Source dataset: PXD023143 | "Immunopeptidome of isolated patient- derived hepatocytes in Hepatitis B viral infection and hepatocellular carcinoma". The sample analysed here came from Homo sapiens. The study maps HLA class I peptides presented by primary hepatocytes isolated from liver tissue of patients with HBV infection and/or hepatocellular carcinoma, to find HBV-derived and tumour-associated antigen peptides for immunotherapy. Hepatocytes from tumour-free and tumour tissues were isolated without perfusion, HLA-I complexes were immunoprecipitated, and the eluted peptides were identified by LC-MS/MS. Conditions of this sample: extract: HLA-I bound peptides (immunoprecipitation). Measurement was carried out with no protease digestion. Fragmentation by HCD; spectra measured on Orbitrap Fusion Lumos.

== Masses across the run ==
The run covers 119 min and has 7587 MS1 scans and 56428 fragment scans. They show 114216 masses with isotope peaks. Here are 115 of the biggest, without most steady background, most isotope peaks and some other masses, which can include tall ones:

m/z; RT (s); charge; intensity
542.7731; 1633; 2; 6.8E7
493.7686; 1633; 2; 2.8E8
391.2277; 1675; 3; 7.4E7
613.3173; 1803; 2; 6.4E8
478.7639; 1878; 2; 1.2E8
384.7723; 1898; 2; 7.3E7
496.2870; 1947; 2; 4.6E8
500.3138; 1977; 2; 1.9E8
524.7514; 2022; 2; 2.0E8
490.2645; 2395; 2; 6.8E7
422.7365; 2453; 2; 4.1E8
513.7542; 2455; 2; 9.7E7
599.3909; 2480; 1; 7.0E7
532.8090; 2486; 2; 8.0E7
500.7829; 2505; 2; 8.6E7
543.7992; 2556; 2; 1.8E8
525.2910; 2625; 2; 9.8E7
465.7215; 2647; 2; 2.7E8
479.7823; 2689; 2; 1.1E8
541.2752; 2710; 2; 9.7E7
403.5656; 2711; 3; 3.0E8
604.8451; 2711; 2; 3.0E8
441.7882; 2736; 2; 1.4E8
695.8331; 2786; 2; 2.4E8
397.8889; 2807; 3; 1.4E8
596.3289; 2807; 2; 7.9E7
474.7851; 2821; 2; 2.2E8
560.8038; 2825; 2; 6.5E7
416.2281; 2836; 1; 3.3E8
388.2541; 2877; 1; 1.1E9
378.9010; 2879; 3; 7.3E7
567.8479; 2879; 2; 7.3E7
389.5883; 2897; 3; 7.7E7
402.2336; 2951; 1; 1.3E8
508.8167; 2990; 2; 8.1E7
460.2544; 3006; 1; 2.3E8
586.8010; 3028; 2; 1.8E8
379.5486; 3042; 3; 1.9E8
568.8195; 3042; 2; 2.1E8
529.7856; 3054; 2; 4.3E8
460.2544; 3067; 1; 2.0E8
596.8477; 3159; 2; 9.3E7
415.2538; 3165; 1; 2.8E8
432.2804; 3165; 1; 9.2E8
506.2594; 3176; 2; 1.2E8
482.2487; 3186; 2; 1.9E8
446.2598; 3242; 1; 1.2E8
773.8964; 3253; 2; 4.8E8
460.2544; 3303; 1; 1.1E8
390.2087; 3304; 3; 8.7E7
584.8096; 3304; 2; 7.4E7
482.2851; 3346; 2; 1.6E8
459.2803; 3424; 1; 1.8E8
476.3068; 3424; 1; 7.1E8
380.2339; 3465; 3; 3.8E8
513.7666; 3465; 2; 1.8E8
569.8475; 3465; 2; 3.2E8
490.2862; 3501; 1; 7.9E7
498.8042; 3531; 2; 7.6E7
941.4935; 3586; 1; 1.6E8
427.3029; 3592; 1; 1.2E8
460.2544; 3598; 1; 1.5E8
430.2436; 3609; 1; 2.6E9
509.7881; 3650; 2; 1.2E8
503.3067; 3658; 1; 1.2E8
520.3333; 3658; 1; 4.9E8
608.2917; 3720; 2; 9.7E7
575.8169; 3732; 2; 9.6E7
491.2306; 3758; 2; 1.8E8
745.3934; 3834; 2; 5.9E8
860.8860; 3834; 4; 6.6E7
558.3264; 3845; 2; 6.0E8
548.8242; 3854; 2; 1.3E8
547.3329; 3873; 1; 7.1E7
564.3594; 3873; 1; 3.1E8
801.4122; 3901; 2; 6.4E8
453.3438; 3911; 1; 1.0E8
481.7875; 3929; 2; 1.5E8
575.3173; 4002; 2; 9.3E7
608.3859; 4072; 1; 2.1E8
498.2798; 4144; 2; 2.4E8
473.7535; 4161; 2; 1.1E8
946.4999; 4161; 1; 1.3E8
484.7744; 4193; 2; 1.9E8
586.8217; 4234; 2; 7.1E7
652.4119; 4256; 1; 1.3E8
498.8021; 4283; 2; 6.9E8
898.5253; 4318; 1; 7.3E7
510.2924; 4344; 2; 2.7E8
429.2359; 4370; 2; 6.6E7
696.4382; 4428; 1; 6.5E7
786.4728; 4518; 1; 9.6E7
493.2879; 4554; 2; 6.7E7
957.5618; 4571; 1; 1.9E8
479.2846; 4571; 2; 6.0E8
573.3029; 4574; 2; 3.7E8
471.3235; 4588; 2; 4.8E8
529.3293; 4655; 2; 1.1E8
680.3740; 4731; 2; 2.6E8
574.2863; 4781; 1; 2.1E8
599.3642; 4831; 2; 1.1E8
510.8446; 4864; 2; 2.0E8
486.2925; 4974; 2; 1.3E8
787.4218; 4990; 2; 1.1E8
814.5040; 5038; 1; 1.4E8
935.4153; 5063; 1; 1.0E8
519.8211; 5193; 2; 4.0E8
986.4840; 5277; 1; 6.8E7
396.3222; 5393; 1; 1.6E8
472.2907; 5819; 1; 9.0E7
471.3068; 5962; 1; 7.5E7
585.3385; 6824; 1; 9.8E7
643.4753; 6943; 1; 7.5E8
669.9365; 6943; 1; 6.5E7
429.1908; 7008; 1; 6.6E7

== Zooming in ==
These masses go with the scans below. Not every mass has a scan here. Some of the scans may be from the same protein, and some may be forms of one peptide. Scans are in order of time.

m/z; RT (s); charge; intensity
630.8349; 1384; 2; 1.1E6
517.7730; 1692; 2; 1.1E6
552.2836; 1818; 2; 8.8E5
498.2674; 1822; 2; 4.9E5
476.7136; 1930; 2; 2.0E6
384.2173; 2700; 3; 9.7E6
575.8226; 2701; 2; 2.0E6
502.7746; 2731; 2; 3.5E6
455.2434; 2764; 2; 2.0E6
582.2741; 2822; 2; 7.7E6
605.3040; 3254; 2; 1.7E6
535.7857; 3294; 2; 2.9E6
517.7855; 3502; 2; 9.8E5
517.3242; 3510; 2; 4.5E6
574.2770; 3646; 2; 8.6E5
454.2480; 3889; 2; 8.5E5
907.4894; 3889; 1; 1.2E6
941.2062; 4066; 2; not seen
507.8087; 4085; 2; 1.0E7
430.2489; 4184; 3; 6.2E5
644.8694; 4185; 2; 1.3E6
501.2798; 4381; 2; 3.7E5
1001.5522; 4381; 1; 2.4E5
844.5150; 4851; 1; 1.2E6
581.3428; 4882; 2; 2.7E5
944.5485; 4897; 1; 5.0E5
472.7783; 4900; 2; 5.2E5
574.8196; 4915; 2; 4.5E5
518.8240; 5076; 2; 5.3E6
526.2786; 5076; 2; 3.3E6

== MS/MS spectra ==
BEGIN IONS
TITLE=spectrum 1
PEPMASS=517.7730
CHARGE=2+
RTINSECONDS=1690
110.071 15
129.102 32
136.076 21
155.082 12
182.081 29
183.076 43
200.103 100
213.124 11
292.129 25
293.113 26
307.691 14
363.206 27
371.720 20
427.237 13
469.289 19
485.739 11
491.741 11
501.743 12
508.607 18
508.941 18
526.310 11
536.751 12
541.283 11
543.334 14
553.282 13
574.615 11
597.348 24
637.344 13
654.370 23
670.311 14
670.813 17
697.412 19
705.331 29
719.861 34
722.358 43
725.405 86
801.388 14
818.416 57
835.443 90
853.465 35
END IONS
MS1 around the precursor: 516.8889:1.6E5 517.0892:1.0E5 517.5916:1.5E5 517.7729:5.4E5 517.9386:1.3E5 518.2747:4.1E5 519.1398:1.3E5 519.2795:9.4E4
Assignment: AQIRQQQY
How sure: firm, 99%
Source protein: Talin-1 (TLN1, Q9Y490) (or a close relative)
Peaks accounted for: y1 = 182.081, y5 = 722.358, y6 = 835.443, b2 = 200.103, b4 = 469.289, b5 = 597.348, b6 = 725.405, b6^2 = 363.206, b7 = 853.465, b7^2 = 427.237, y2-H2O = 292.129, y2-NH3 = 293.113, y5-NH3 = 705.331, y6-NH3 = 818.416, b2-NH3 = 183.076, a6 = 697.412, internal QIRQ = 526.310, internal RQQQ = 541.283, immonium Y = 136.076

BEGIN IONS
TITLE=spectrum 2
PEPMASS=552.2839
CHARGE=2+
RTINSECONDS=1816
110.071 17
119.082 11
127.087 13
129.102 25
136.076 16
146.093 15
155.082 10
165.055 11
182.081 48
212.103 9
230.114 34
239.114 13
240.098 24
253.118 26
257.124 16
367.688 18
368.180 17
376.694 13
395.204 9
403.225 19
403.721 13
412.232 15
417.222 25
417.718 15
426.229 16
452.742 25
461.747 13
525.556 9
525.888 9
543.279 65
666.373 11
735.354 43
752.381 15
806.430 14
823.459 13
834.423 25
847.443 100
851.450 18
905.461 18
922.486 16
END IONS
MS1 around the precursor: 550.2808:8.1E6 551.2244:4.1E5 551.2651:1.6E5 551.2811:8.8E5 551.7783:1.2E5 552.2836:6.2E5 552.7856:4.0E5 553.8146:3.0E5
Assignment: QQPRQNVAY
How sure: firm, 99%
Source protein: Receptor-interacting serine/threonine-protein kinase 1 (RIPK1, Q13546)
Peaks accounted for: y1 = 182.081, y2 = 253.118, y7 = 847.443, b2 = 257.124, b6 = 752.381, b6^2 = 376.694, b7 = 851.450, b7^2 = 426.229, b8 = 922.486, b8^2 = 461.747, b2-H2O = 239.114, b2-NH3 = 240.098, b6-NH3 = 735.354, b6-H2O^2 = 367.688, b6-NH3^2 = 368.180, b7-NH3 = 834.423, b7-H2O^2 = 417.222, b7-NH3^2 = 417.718, b8-NH3 = 905.461, b8-H2O^2 = 452.742, a7 = 823.459, prec-H2O^2 = 543.279, internal PRQNVA = 666.373, immonium Y = 136.076

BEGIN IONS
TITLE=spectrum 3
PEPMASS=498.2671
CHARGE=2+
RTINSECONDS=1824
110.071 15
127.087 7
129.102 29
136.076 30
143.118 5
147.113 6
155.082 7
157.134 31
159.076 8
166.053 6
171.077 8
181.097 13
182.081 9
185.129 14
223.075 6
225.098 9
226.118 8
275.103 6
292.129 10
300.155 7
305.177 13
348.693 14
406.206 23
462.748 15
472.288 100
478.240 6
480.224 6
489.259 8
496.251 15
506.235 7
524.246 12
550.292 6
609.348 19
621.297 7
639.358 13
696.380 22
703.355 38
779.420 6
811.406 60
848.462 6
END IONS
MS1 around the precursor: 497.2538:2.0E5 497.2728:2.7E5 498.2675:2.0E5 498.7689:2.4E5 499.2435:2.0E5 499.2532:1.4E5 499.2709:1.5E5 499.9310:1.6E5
Assignment: ALDSHPLSR
How sure: firm, 99%
Source protein: Phospholipid-transporting ATPase ABCA7 (ABCA7, Q8IZY2)
Peaks accounted for: y4 = 472.288, y5 = 609.348, y5^2 = 305.177, y6 = 696.380, y6^2 = 348.693, y7 = 811.406, y7^2 = 406.206, y8^2 = 462.748, b2 = 185.129, b3 = 300.155, b5 = 524.246, b6 = 621.297, b5-H2O = 506.235, a2 = 157.134, a5 = 496.251, prec-H2O^2 = 489.259, internal SH = 225.098, immonium H = 110.071

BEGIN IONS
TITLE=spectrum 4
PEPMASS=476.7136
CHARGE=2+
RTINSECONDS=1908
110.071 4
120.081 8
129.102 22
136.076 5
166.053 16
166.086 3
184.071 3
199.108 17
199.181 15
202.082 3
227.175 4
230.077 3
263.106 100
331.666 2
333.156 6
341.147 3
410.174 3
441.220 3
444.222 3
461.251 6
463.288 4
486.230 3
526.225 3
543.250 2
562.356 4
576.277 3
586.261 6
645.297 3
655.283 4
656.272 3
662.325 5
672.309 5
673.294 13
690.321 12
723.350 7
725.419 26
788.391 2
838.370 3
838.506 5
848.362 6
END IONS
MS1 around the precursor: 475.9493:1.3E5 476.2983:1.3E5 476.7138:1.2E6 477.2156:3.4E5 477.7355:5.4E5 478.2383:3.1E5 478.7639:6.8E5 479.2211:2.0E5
Assignment: NDKQGFPM[+15.9949]
How sure: firm, 99%
Source protein: Small ribosomal subunit protein eS6 (RPS6, P62753)
Peaks accounted for: y1 = 166.053, y2 = 263.106, y3 = 410.174, y6 = 723.350, y7 = 838.370, b2 = 230.077, b4 = 486.230, b5 = 543.250, b6 = 690.321, y2-CH4SO = 199.108, b3-NH3 = 341.147, b5-NH3 = 526.225, b6-H2O = 672.309, b6-NH3 = 673.294, a2 = 202.082, a6 = 662.325, internal QGF = 333.156, internal KQGF = 461.251, immonium F = 120.081

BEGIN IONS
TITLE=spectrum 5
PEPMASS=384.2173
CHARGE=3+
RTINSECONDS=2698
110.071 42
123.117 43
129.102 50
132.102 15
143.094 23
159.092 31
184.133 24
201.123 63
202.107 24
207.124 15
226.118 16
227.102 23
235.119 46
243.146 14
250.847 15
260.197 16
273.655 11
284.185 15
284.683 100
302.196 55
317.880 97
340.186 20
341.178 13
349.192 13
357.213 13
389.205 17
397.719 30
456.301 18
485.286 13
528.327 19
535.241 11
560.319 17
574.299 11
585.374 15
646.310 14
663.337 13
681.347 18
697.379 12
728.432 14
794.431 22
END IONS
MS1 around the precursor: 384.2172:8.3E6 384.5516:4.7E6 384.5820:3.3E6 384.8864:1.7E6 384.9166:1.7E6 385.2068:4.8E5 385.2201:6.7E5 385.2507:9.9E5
Assignment: KDLPHWNKL
How sure: firm, 99%
Source protein: Ribonucleoside-diphosphate reductase subunit M2 B (RRM2B, Q7LG56)
Peaks accounted for: y1 = 132.102, y2 = 260.197, y4 = 560.319, y5 = 697.379, y5^2 = 349.192, y6 = 794.431, y6^2 = 397.719, b3 = 357.213, b6^2 = 389.205, b2-H2O = 226.118, b2-NH3 = 227.102, b3-NH3 = 340.186, b5-NH3 = 574.299, internal PHWN = 535.241, internal PHWNK = 663.337, immonium H = 110.071, immonium W = 159.092

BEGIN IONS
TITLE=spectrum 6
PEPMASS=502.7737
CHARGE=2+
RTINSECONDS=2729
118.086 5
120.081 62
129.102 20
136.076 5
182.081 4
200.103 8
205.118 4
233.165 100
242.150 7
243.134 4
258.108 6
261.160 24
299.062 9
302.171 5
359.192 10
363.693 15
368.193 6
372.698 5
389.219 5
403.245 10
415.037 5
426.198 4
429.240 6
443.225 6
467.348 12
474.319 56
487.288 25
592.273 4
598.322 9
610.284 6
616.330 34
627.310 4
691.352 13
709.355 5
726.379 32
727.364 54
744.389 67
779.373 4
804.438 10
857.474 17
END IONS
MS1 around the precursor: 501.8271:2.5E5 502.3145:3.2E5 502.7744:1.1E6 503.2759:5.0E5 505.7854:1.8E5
Assignment: FLQEKGPSV
How sure: firm, 99%
Source protein: UTP--glucose-1-phosphate uridylyltransferase (UGP2, Q16851)
Peaks accounted for: y1 = 118.086, y2 = 205.118, y3 = 302.171, y4 = 359.192, y5 = 487.288, y6 = 616.330, y7 = 744.389, y7^2 = 372.698, y8 = 857.474, y8^2 = 429.240, b2 = 261.160, b3 = 389.219, y6-H2O = 598.322, y7-H2O = 726.379, y7-NH3 = 727.364, y7-H2O^2 = 363.693, a2 = 233.165, internal LQ = 242.150, internal QE = 258.108, internal QEKG = 443.225, immonium F = 120.081

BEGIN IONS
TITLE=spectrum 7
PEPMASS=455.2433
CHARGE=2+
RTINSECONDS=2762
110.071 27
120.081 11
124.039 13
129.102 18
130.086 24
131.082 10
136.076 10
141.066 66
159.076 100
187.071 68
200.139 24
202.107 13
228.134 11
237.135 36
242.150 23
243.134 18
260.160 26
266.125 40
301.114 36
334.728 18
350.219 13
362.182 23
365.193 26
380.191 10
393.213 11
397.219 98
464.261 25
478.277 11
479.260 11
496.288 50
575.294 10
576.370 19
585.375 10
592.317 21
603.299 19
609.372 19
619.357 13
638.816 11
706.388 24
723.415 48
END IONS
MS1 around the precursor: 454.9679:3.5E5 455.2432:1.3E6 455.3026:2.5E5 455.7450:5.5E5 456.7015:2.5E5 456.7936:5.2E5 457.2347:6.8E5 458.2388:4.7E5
Assignment: GENLVHQI
How sure: firm, 99%
Source protein: Scavenger receptor cysteine-rich type 1 protein M130 (CD163, Q86VB7)
Peaks accounted for: y2 = 260.160, y3 = 397.219, y4 = 496.288, y5 = 609.372, y6 = 723.415, b2 = 187.071, b3 = 301.114, y2-H2O = 242.150, y2-NH3 = 243.134, y3-NH3 = 380.191, y4-H2O = 478.277, y4-NH3 = 479.260, y6-NH3 = 706.388, a2 = 159.076, internal NL-CO = 200.139, internal NL = 228.134, internal VH = 237.135, internal HQ = 266.125, internal LVH = 350.219, internal VHQ = 365.193, internal NLVH = 464.261, immonium H = 110.071

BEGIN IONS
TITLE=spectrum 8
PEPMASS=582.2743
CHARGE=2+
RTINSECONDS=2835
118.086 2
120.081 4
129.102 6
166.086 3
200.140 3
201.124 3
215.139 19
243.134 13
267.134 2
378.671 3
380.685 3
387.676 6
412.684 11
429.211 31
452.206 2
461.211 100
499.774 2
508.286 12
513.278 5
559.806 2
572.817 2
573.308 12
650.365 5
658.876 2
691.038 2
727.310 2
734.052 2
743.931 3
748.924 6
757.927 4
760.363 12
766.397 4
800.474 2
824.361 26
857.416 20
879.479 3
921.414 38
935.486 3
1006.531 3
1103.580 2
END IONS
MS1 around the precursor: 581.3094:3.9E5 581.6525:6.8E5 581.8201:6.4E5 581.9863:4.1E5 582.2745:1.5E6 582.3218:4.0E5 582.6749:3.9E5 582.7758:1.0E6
Assignment: IEPPERM[+15.9949]EF
How sure: firm, 99%
Source protein: ER membrane protein complex subunit 4 (EMC4, Q5J8M3)
Peaks accounted for: y1 = 166.086, y5 = 727.310, y6 = 824.361, y6^2 = 412.684, y7 = 921.414, y7^2 = 461.211, b2 = 243.134, y6-CH4SO = 760.363, y6-CH4SO^2 = 380.685, y7-CH4SO = 857.416, y7-CH4SO^2 = 429.211, y7-H2O^2 = 452.206, a2 = 215.139, immonium F = 120.081

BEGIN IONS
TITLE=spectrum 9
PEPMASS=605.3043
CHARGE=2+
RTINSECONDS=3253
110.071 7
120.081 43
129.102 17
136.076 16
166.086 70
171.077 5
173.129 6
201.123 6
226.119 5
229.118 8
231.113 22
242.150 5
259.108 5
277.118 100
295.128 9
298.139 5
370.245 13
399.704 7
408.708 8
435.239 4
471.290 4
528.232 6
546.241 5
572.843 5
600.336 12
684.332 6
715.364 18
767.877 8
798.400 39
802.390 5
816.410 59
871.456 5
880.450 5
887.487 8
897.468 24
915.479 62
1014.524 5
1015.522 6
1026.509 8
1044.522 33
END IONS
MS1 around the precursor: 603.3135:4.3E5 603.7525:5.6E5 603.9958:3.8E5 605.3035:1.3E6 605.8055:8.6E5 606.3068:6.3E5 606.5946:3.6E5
Assignment: KQITEDTVEF
How sure: firm, 99%
Source protein: ATP-binding cassette sub-family D member 3 (ABCD3, P28288)
Peaks accounted for: y1 = 166.086, y2 = 295.128, b3 = 370.245, b4 = 471.290, b5 = 600.336, b6 = 715.364, b7 = 816.410, b7^2 = 408.708, b8 = 915.479, b9 = 1044.522, y2-H2O = 277.118, b7-H2O = 798.400, b7-H2O^2 = 399.704, b8-H2O = 897.468, b9-H2O = 1026.509, a8 = 887.487, internal TV-CO = 173.129, internal TV = 201.123, internal VE = 229.118, internal QI = 242.150, immonium F = 120.081

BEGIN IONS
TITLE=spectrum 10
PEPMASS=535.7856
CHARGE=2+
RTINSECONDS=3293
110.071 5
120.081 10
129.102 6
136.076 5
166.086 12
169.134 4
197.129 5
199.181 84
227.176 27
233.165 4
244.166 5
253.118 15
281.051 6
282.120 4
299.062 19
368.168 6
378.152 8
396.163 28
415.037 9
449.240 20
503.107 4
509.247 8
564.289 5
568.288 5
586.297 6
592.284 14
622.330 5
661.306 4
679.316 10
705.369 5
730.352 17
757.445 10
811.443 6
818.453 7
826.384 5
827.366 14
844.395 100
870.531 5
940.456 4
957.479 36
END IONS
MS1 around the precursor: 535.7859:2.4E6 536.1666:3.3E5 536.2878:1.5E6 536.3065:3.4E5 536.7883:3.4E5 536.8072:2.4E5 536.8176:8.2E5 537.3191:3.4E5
Assignment: ILNGSHPVSF
How sure: firm, 99%
Source protein: Talin-1 (TLN1, Q9Y490) (or a close relative)
Peaks accounted for: y1 = 166.086, y2 = 253.118, y4 = 449.240, y5 = 586.297, y7 = 730.352, y8 = 844.395, y9 = 957.479, b2 = 227.176, b6 = 622.330, b8 = 818.453, y5-H2O = 568.288, y8-H2O = 826.384, y8-NH3 = 827.366, y9-NH3 = 940.456, a2 = 199.181, internal PV-CO = 169.134, internal PV = 197.129, internal GSH = 282.120, internal NGSH = 396.163, immonium H = 110.071, immonium F = 120.081

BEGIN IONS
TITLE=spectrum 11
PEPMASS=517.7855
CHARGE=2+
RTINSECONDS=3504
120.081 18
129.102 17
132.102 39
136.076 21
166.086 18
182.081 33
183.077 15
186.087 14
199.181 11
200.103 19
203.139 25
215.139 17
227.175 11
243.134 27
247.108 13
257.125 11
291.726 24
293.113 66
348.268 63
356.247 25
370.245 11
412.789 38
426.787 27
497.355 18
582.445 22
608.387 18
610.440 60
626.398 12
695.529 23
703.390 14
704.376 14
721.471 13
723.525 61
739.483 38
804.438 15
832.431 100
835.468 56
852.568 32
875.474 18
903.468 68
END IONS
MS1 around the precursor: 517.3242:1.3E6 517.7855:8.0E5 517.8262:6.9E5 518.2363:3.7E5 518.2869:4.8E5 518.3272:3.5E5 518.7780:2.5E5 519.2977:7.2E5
Assignment: AQFRVTEAL
How sure: firm, 99%
Source protein: Pogo transposable element with ZNF domain (POGZ, Q7Z3K3)
Peaks accounted for: y1 = 132.102, y2 = 203.139, y7 = 835.468, b2 = 200.103, b6 = 703.390, b7 = 832.431, b8 = 903.468, b2-NH3 = 183.077, b4-H2O^2 = 243.134, a7 = 804.438, a8 = 875.474, immonium F = 120.081
Likely interfering peptide: RVKLILEY [z=2] - y1 = 182.081, b4 = 497.355, b5 = 610.440, b6 = 723.525, b7 = 852.568

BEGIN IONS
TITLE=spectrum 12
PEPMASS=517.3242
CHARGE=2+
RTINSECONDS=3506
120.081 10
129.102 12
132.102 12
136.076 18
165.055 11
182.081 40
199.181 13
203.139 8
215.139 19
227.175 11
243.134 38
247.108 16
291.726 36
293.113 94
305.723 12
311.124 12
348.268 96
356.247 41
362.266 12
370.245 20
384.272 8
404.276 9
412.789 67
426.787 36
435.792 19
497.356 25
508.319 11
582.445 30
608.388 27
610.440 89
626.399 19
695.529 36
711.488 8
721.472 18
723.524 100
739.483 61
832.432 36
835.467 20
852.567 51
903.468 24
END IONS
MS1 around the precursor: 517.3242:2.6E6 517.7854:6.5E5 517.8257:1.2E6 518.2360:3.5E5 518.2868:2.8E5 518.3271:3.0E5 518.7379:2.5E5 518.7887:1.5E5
Assignment: RVKLILEY
How sure: firm, 99%
Source protein: COP9 signalosome complex subunit 6 (COPS6, Q7L5N1)
Peaks accounted for: y1 = 182.081, y2 = 311.124, b3 = 384.272, b4 = 497.356, b5 = 610.440, b5^2 = 305.723, b6 = 723.524, b6^2 = 362.266, b7 = 852.567, b7^2 = 426.787, y2-H2O = 293.113, a5 = 582.445, a6 = 695.529, prec-H2O^2 = 508.319, internal LI-CO = 199.181, internal LE-CO = 215.139, internal LI = 227.175, internal LE = 243.134, immonium Y = 136.076

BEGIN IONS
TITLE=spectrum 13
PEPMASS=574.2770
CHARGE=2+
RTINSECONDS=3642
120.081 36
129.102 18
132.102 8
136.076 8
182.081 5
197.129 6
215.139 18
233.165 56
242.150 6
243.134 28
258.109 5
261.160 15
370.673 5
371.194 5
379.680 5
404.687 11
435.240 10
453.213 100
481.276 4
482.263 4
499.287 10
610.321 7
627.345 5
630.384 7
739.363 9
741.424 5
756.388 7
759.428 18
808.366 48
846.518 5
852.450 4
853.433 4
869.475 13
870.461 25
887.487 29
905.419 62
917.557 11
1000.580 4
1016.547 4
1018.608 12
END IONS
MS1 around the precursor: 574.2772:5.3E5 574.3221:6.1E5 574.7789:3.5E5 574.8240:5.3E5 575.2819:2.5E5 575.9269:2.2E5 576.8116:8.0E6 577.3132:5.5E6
Relative to scan 8, the neutral mass is about 15.99 Da lighter. Recurring here: scan 8's b2. Moved by the same mass, divided by the ion's charge: that scan's y6 to 808.366, y6^2 to 404.687, y7 to 905.419, y7^2 to 453.213.
Assignment: IEPPERMEF
How sure: good, 90%
Source protein: ER membrane protein complex subunit 4 (EMC4, Q5J8M3)
Peaks accounted for: y6 = 808.366, y6^2 = 404.687, y7 = 905.419, y7^2 = 453.213, b2 = 243.134, a2 = 215.139, immonium F = 120.081
Likely interfering peptide: FLQEKLQEI [z=2] - y1 = 132.102, b2 = 261.160, y5 = 630.384, y6 = 759.428, y7 = 887.487, b8 = 1016.547

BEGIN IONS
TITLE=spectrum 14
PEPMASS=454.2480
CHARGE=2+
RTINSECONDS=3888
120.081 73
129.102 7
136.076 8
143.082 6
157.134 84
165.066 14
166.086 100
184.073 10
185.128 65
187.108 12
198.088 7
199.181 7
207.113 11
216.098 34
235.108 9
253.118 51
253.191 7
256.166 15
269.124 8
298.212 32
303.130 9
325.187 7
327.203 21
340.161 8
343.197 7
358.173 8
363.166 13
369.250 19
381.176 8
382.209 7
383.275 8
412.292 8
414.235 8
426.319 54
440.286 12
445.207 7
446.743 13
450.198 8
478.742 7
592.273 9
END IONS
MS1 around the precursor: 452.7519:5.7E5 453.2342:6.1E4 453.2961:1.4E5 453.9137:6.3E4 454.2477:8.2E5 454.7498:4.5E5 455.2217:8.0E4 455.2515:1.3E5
Assignment: ALIAASQSF
How sure: firm, 99%
Source protein: Talin-1 (TLN1, Q9Y490)
Peaks accounted for: y1 = 166.086, y2 = 253.118, y3 = 381.176, b2 = 185.128, b3 = 298.212, b4 = 369.250, b5 = 440.286, y2-H2O = 235.108, y3-H2O = 363.166, y4-H2O = 450.198, y6-H2O = 592.273, a2 = 157.134, a5 = 412.292, internal AA = 143.082, internal SQ-H2O = 198.088, internal SQ = 216.098, internal IAA = 256.166, internal SQS = 303.130, internal IAAS = 343.197, internal AASQ = 358.173, immonium F = 120.081

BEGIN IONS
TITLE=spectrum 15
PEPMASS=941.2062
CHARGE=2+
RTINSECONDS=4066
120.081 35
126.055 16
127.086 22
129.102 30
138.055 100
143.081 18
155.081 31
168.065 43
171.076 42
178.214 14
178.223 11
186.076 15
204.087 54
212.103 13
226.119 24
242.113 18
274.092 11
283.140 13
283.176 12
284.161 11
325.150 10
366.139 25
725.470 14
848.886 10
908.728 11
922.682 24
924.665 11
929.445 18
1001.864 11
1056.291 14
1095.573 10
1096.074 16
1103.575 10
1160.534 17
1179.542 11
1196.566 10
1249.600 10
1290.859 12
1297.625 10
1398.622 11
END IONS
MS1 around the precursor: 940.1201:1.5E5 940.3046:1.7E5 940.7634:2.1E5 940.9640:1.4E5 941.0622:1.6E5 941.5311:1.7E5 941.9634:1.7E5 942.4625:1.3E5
Assignment: no peptide assigned

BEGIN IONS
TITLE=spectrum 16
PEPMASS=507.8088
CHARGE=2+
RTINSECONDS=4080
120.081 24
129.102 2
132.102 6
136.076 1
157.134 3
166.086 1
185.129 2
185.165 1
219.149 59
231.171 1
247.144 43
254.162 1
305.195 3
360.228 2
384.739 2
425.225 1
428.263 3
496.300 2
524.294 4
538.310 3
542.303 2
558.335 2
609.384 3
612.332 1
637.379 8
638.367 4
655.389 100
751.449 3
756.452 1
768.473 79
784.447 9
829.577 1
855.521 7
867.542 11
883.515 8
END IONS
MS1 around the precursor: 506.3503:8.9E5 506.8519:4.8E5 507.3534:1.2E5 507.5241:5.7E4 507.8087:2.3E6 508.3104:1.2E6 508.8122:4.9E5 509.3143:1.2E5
Assignment: FVIPRGNVL
How sure: firm, 99%
Source protein: Nicotinamide phosphoribosyltransferase (NAMPT, P43490)
Peaks accounted for: y1 = 132.102, y2 = 231.171, y5 = 558.335, y6 = 655.389, y7 = 768.473, y7^2 = 384.739, y8 = 867.542, b2 = 247.144, b3 = 360.228, b7 = 784.447, b8 = 883.515, y6-NH3 = 638.367, y7-NH3 = 751.449, a2 = 219.149, a7 = 756.452, a8 = 855.521, internal PR = 254.162, internal PRGN = 425.225, internal PRGNV = 524.294, immonium F = 120.081

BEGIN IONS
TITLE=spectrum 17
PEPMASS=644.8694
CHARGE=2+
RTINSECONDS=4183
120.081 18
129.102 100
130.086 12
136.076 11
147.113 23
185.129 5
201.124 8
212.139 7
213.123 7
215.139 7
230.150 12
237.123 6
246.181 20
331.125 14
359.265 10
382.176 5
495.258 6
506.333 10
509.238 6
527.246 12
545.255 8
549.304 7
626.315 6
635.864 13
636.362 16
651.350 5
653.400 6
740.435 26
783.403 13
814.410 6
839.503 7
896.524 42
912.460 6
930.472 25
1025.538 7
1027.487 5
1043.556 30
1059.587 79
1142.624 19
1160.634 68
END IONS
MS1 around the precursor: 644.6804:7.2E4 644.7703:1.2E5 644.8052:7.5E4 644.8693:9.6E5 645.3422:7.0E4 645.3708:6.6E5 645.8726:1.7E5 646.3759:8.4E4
Assignment: KTYGVSFFLVK
How sure: firm, 99%
Source protein: Talin-1 (TLN1, Q9Y490)
Peaks accounted for: y1 = 147.113, y2 = 246.181, y3 = 359.265, y4 = 506.333, y5 = 653.400, y6 = 740.435, y7 = 839.503, y8 = 896.524, y9 = 1059.587, y10 = 1160.634, b2 = 230.150, b5 = 549.304, b7 = 783.403, b8 = 930.472, b9 = 1043.556, b10 = 1142.624, y1-H2O = 129.102, y1-NH3 = 130.086, b2-H2O = 212.139, b2-NH3 = 213.123, b8-H2O = 912.460, b9-H2O = 1025.538, prec-H2O^2 = 635.864, internal SFF = 382.176, internal SFFL = 495.258, immonium F = 120.081, immonium Y = 136.076, prec-H2O^2 isotope = 636.362

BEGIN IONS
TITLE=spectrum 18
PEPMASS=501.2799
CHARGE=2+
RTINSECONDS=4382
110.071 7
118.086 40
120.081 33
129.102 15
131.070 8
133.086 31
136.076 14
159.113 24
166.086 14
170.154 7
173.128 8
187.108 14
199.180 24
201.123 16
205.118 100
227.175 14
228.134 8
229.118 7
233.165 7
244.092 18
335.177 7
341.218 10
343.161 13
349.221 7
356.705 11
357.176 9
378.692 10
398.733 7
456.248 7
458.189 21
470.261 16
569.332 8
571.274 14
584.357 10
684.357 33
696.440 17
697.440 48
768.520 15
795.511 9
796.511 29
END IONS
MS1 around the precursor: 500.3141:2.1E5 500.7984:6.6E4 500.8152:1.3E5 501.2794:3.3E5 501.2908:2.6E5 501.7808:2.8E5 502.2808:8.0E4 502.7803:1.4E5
Assignment: ILNEVDISV
How sure: firm, 99%
Source protein: Protein furry homolog-like (FRYL, O94915)
Peaks accounted for: y1 = 118.086, y2 = 205.118, b2 = 227.175, b3 = 341.218, b4 = 470.261, b5 = 569.332, b6 = 684.357, y2-H2O = 187.108, a2 = 199.180, internal NEV = 343.161, internal LNE = 357.176, internal LNEV = 456.248, internal NEVD = 458.189

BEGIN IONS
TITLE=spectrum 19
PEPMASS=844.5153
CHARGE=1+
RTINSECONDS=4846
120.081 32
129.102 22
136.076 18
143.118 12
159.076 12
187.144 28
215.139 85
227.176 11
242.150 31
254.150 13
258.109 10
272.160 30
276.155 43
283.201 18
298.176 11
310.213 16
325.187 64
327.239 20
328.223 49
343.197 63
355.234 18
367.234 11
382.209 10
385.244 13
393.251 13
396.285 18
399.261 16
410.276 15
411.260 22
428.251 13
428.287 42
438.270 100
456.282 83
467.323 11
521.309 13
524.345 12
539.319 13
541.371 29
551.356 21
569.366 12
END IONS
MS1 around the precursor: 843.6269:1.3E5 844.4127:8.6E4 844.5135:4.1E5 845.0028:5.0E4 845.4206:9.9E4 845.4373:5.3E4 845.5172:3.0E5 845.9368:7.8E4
Assignment: TLLAGITGV
How sure: firm, 99%
Source protein: NADPH oxidase 2 (CYBB, P04839)
Peaks accounted for: y3 = 276.155, b2 = 215.139, b3 = 328.223, b4 = 399.261, b5 = 456.282, b6 = 569.366, y5-H2O = 428.251, b5-H2O = 438.270, b6-H2O = 551.356, a2 = 187.144, a5 = 428.287, a6 = 541.371, internal TG = 159.076, internal LL = 227.176, internal LAG = 242.150, internal GIT-H2O = 254.150, internal GIT = 272.160, internal AGIT = 343.197, internal LLAG = 355.234

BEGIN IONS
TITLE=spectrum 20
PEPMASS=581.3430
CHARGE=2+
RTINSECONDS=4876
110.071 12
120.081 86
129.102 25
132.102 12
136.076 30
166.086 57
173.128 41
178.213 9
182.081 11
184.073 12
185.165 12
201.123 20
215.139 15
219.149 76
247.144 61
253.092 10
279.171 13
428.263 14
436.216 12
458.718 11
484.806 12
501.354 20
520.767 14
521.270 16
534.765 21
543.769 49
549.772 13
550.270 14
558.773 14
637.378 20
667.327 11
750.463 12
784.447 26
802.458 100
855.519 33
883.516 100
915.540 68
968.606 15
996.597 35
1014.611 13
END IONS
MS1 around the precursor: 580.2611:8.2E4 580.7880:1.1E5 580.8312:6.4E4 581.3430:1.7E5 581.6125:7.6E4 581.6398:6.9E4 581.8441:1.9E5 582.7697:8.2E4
Against scan 16, this peptide measures about 147.07 Da heavier. The peaks in common include that scan's b2, b7 and b8. Shifted by that mass: scan 16's y1 to 279.171 (y2 here), y6 to 802.458 (y7 here), y7 to 915.540 (y8 here), y8 to 1014.611 (y9 here).
Assignment: FVIPRGNVLF
How sure: firm, 99%
Source protein: Nicotinamide phosphoribosyltransferase (NAMPT, P43490)
Peaks accounted for: y1 = 166.086, y2 = 279.171, y7 = 802.458, y8 = 915.540, y9 = 1014.611, b2 = 247.144, b7 = 784.447, b8 = 883.516, b9 = 996.597, a2 = 219.149, a8 = 855.519, a9 = 968.606, internal PRGNVL = 637.378, immonium F = 120.081

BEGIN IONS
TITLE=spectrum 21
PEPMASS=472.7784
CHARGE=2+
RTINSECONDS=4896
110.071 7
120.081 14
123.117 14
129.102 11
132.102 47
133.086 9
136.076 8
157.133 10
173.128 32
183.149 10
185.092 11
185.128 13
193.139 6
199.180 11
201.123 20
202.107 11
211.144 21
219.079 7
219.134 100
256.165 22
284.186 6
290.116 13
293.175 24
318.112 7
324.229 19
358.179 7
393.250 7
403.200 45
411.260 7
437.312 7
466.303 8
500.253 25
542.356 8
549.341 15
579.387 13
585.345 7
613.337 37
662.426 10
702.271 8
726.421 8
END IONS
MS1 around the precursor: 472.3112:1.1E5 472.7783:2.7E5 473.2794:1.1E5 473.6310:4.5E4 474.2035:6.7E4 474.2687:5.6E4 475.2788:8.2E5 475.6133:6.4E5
Assignment: IAAM[+15.9949]PLISL
How sure: good, 85%
Competing matches: LAAPM[+15.9949]ILSL (speculative, 15%)
More than one peptide fits the precursor and some of the fragments.
Source protein: ATP-binding cassette sub-family D member 3 (ABCD3, P28288)
Fragments explained for the leading candidate: y1 = 132.102, y2 = 219.134, y5 = 542.356, b2 = 185.128, b3 = 256.165, b4 = 403.200, b5 = 500.253, b6 = 613.337, b7 = 726.421, y2-H2O = 201.123, b6-CH4SO = 549.341, b7-CH4SO = 662.426, a2 = 157.133, a6 = 585.345, internal PL-CO = 183.149, internal PL = 211.144, internal AM[+15.9949] = 219.079, internal AAM[+15.9949] = 290.116, internal PLI = 324.229, internal M[+15.9949]PL = 358.179, internal PLIS = 411.260

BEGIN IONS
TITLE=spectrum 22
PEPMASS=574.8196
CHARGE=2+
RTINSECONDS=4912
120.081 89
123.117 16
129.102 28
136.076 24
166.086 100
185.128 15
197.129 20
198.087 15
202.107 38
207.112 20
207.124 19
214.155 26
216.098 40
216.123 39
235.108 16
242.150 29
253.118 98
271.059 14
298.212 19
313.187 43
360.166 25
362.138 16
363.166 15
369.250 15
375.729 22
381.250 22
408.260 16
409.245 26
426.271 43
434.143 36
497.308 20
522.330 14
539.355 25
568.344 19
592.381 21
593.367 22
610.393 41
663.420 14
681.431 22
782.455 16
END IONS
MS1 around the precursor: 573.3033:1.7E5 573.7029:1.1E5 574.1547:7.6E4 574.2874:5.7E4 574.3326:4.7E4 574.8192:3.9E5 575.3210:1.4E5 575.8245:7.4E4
Compared with scan 14, this peptide measures about 241.14 Da heavier. The peaks in common include scan 14's y1 and y2. Moved by the same mass: scan 14's b2 to 426.271 (b4 here), b3 to 539.355 (b5 here), b4 to 610.393 (b6 here), b5 to 681.431 (b7 here).
Assignment: QLALIAASQSF
How sure: firm, 99%
Source protein: Talin-1 (TLN1, Q9Y490)
Peaks accounted for: y1 = 166.086, y2 = 253.118, b2 = 242.150, b3 = 313.187, b4 = 426.271, b5 = 539.355, b6 = 610.393, b7 = 681.431, y2-H2O = 235.108, y3-H2O = 363.166, b4-H2O = 408.260, b4-NH3 = 409.245, b5-NH3 = 522.330, b6-H2O = 592.381, b6-NH3 = 593.367, b7-H2O = 663.420, a2 = 214.155, internal LA = 185.128, internal SQ-H2O = 198.087, internal SQ = 216.098, internal LAL = 298.212, internal ALIA = 369.250, immonium F = 120.081

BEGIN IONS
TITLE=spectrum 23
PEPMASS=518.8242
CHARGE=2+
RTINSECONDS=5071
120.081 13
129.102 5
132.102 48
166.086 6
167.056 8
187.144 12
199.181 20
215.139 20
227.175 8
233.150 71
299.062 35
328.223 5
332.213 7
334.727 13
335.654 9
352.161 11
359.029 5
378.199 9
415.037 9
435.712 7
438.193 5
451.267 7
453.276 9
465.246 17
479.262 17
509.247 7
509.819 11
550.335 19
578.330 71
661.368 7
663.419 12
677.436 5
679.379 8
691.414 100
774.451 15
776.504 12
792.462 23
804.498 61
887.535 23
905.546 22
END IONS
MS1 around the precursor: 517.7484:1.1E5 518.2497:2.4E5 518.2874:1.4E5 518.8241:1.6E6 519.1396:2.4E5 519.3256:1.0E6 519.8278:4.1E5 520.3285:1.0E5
Assignment: LLDHVLLTL
How sure: firm, 99%
Source protein: Talin-1 (TLN1, Q9Y490)
Peaks accounted for: y1 = 132.102, y2 = 233.150, b2 = 227.175, b4 = 479.262, b5 = 578.330, b6 = 691.414, b7 = 804.498, b8 = 905.546, b8^2 = 453.276, y2-H2O = 215.139, y3-H2O = 328.223, y6-H2O = 677.436, y7-H2O = 792.462, b8-H2O = 887.535, a2 = 199.181, a4 = 451.267, a5 = 550.335, a6 = 663.419, a7 = 776.504, prec-H2O^2 = 509.819, internal DHV = 352.161, internal LDHV = 465.246

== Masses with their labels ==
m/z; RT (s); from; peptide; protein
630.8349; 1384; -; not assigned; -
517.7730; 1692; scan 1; AQIRQQQY; TLN1 (or a close relative)
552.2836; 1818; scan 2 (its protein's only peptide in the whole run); QQPRQNVAY; RIPK1 (rests on one peptide)
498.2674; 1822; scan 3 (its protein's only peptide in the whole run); ALDSHPLSR; ABCA7 (rests on one peptide)
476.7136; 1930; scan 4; NDKQGFPM[+15.9949]; RPS6
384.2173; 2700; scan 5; KDLPHWNKL; RRM2B
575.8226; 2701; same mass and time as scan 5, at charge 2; KDLPHWNKL; RRM2B
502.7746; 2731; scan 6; FLQEKGPSV; UGP2
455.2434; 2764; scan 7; GENLVHQI; CD163
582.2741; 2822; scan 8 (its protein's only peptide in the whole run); IEPPERM[+15.9949]EF; EMC4 (rests on one peptide)
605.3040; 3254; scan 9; KQITEDTVEF; ABCD3
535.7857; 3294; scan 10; ILNGSHPVSF; TLN1 (or a close relative)
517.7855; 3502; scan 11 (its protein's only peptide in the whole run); AQFRVTEAL; POGZ (rests on one peptide)
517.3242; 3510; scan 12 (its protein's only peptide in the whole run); RVKLILEY; COPS6 (rests on one peptide)
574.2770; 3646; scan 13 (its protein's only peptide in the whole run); IEPPERMEF; EMC4 (rests on one peptide)
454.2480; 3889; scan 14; ALIAASQSF; TLN1
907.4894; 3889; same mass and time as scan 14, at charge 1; ALIAASQSF; TLN1
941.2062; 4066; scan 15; not assigned; -
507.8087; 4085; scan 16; FVIPRGNVL; NAMPT
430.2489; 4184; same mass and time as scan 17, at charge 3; KTYGVSFFLVK; TLN1
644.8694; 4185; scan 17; KTYGVSFFLVK; TLN1
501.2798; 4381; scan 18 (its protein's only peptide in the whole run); ILNEVDISV; FRYL (rests on one peptide)
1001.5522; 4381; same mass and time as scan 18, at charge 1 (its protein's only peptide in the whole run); ILNEVDISV; FRYL (rests on one peptide)
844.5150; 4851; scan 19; TLLAGITGV; CYBB
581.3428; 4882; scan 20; FVIPRGNVLF; NAMPT
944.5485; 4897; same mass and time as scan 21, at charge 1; IAAM[+15.9949]PLISL; ABCD3
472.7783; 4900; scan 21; IAAM[+15.9949]PLISL; ABCD3
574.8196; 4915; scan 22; QLALIAASQSF; TLN1
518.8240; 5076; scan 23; LLDHVLLTL; TLN1
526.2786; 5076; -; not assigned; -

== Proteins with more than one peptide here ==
- Scans 1, 10, 14, 17, 22 and 23: 6 peptides of Talin-1 (TLN1, Q9Y490). These scans cover residues 223-232, 306-316, 983-993, 2250-2258 and 2523-2530 of its 2541 residues. 2 of the peptides could also come from a close relative.
- Scans 9 and 21: 2 peptides of ATP-binding cassette sub-family D member 3 (ABCD3, P28288). These scans cover residues 130-138 and 648-657 of its 659 residues.
- Scans 16 and 20: 2 peptides of Nicotinamide phosphoribosyltransferase (NAMPT, P43490). These scans cover residues 123-132 of its 491 residues.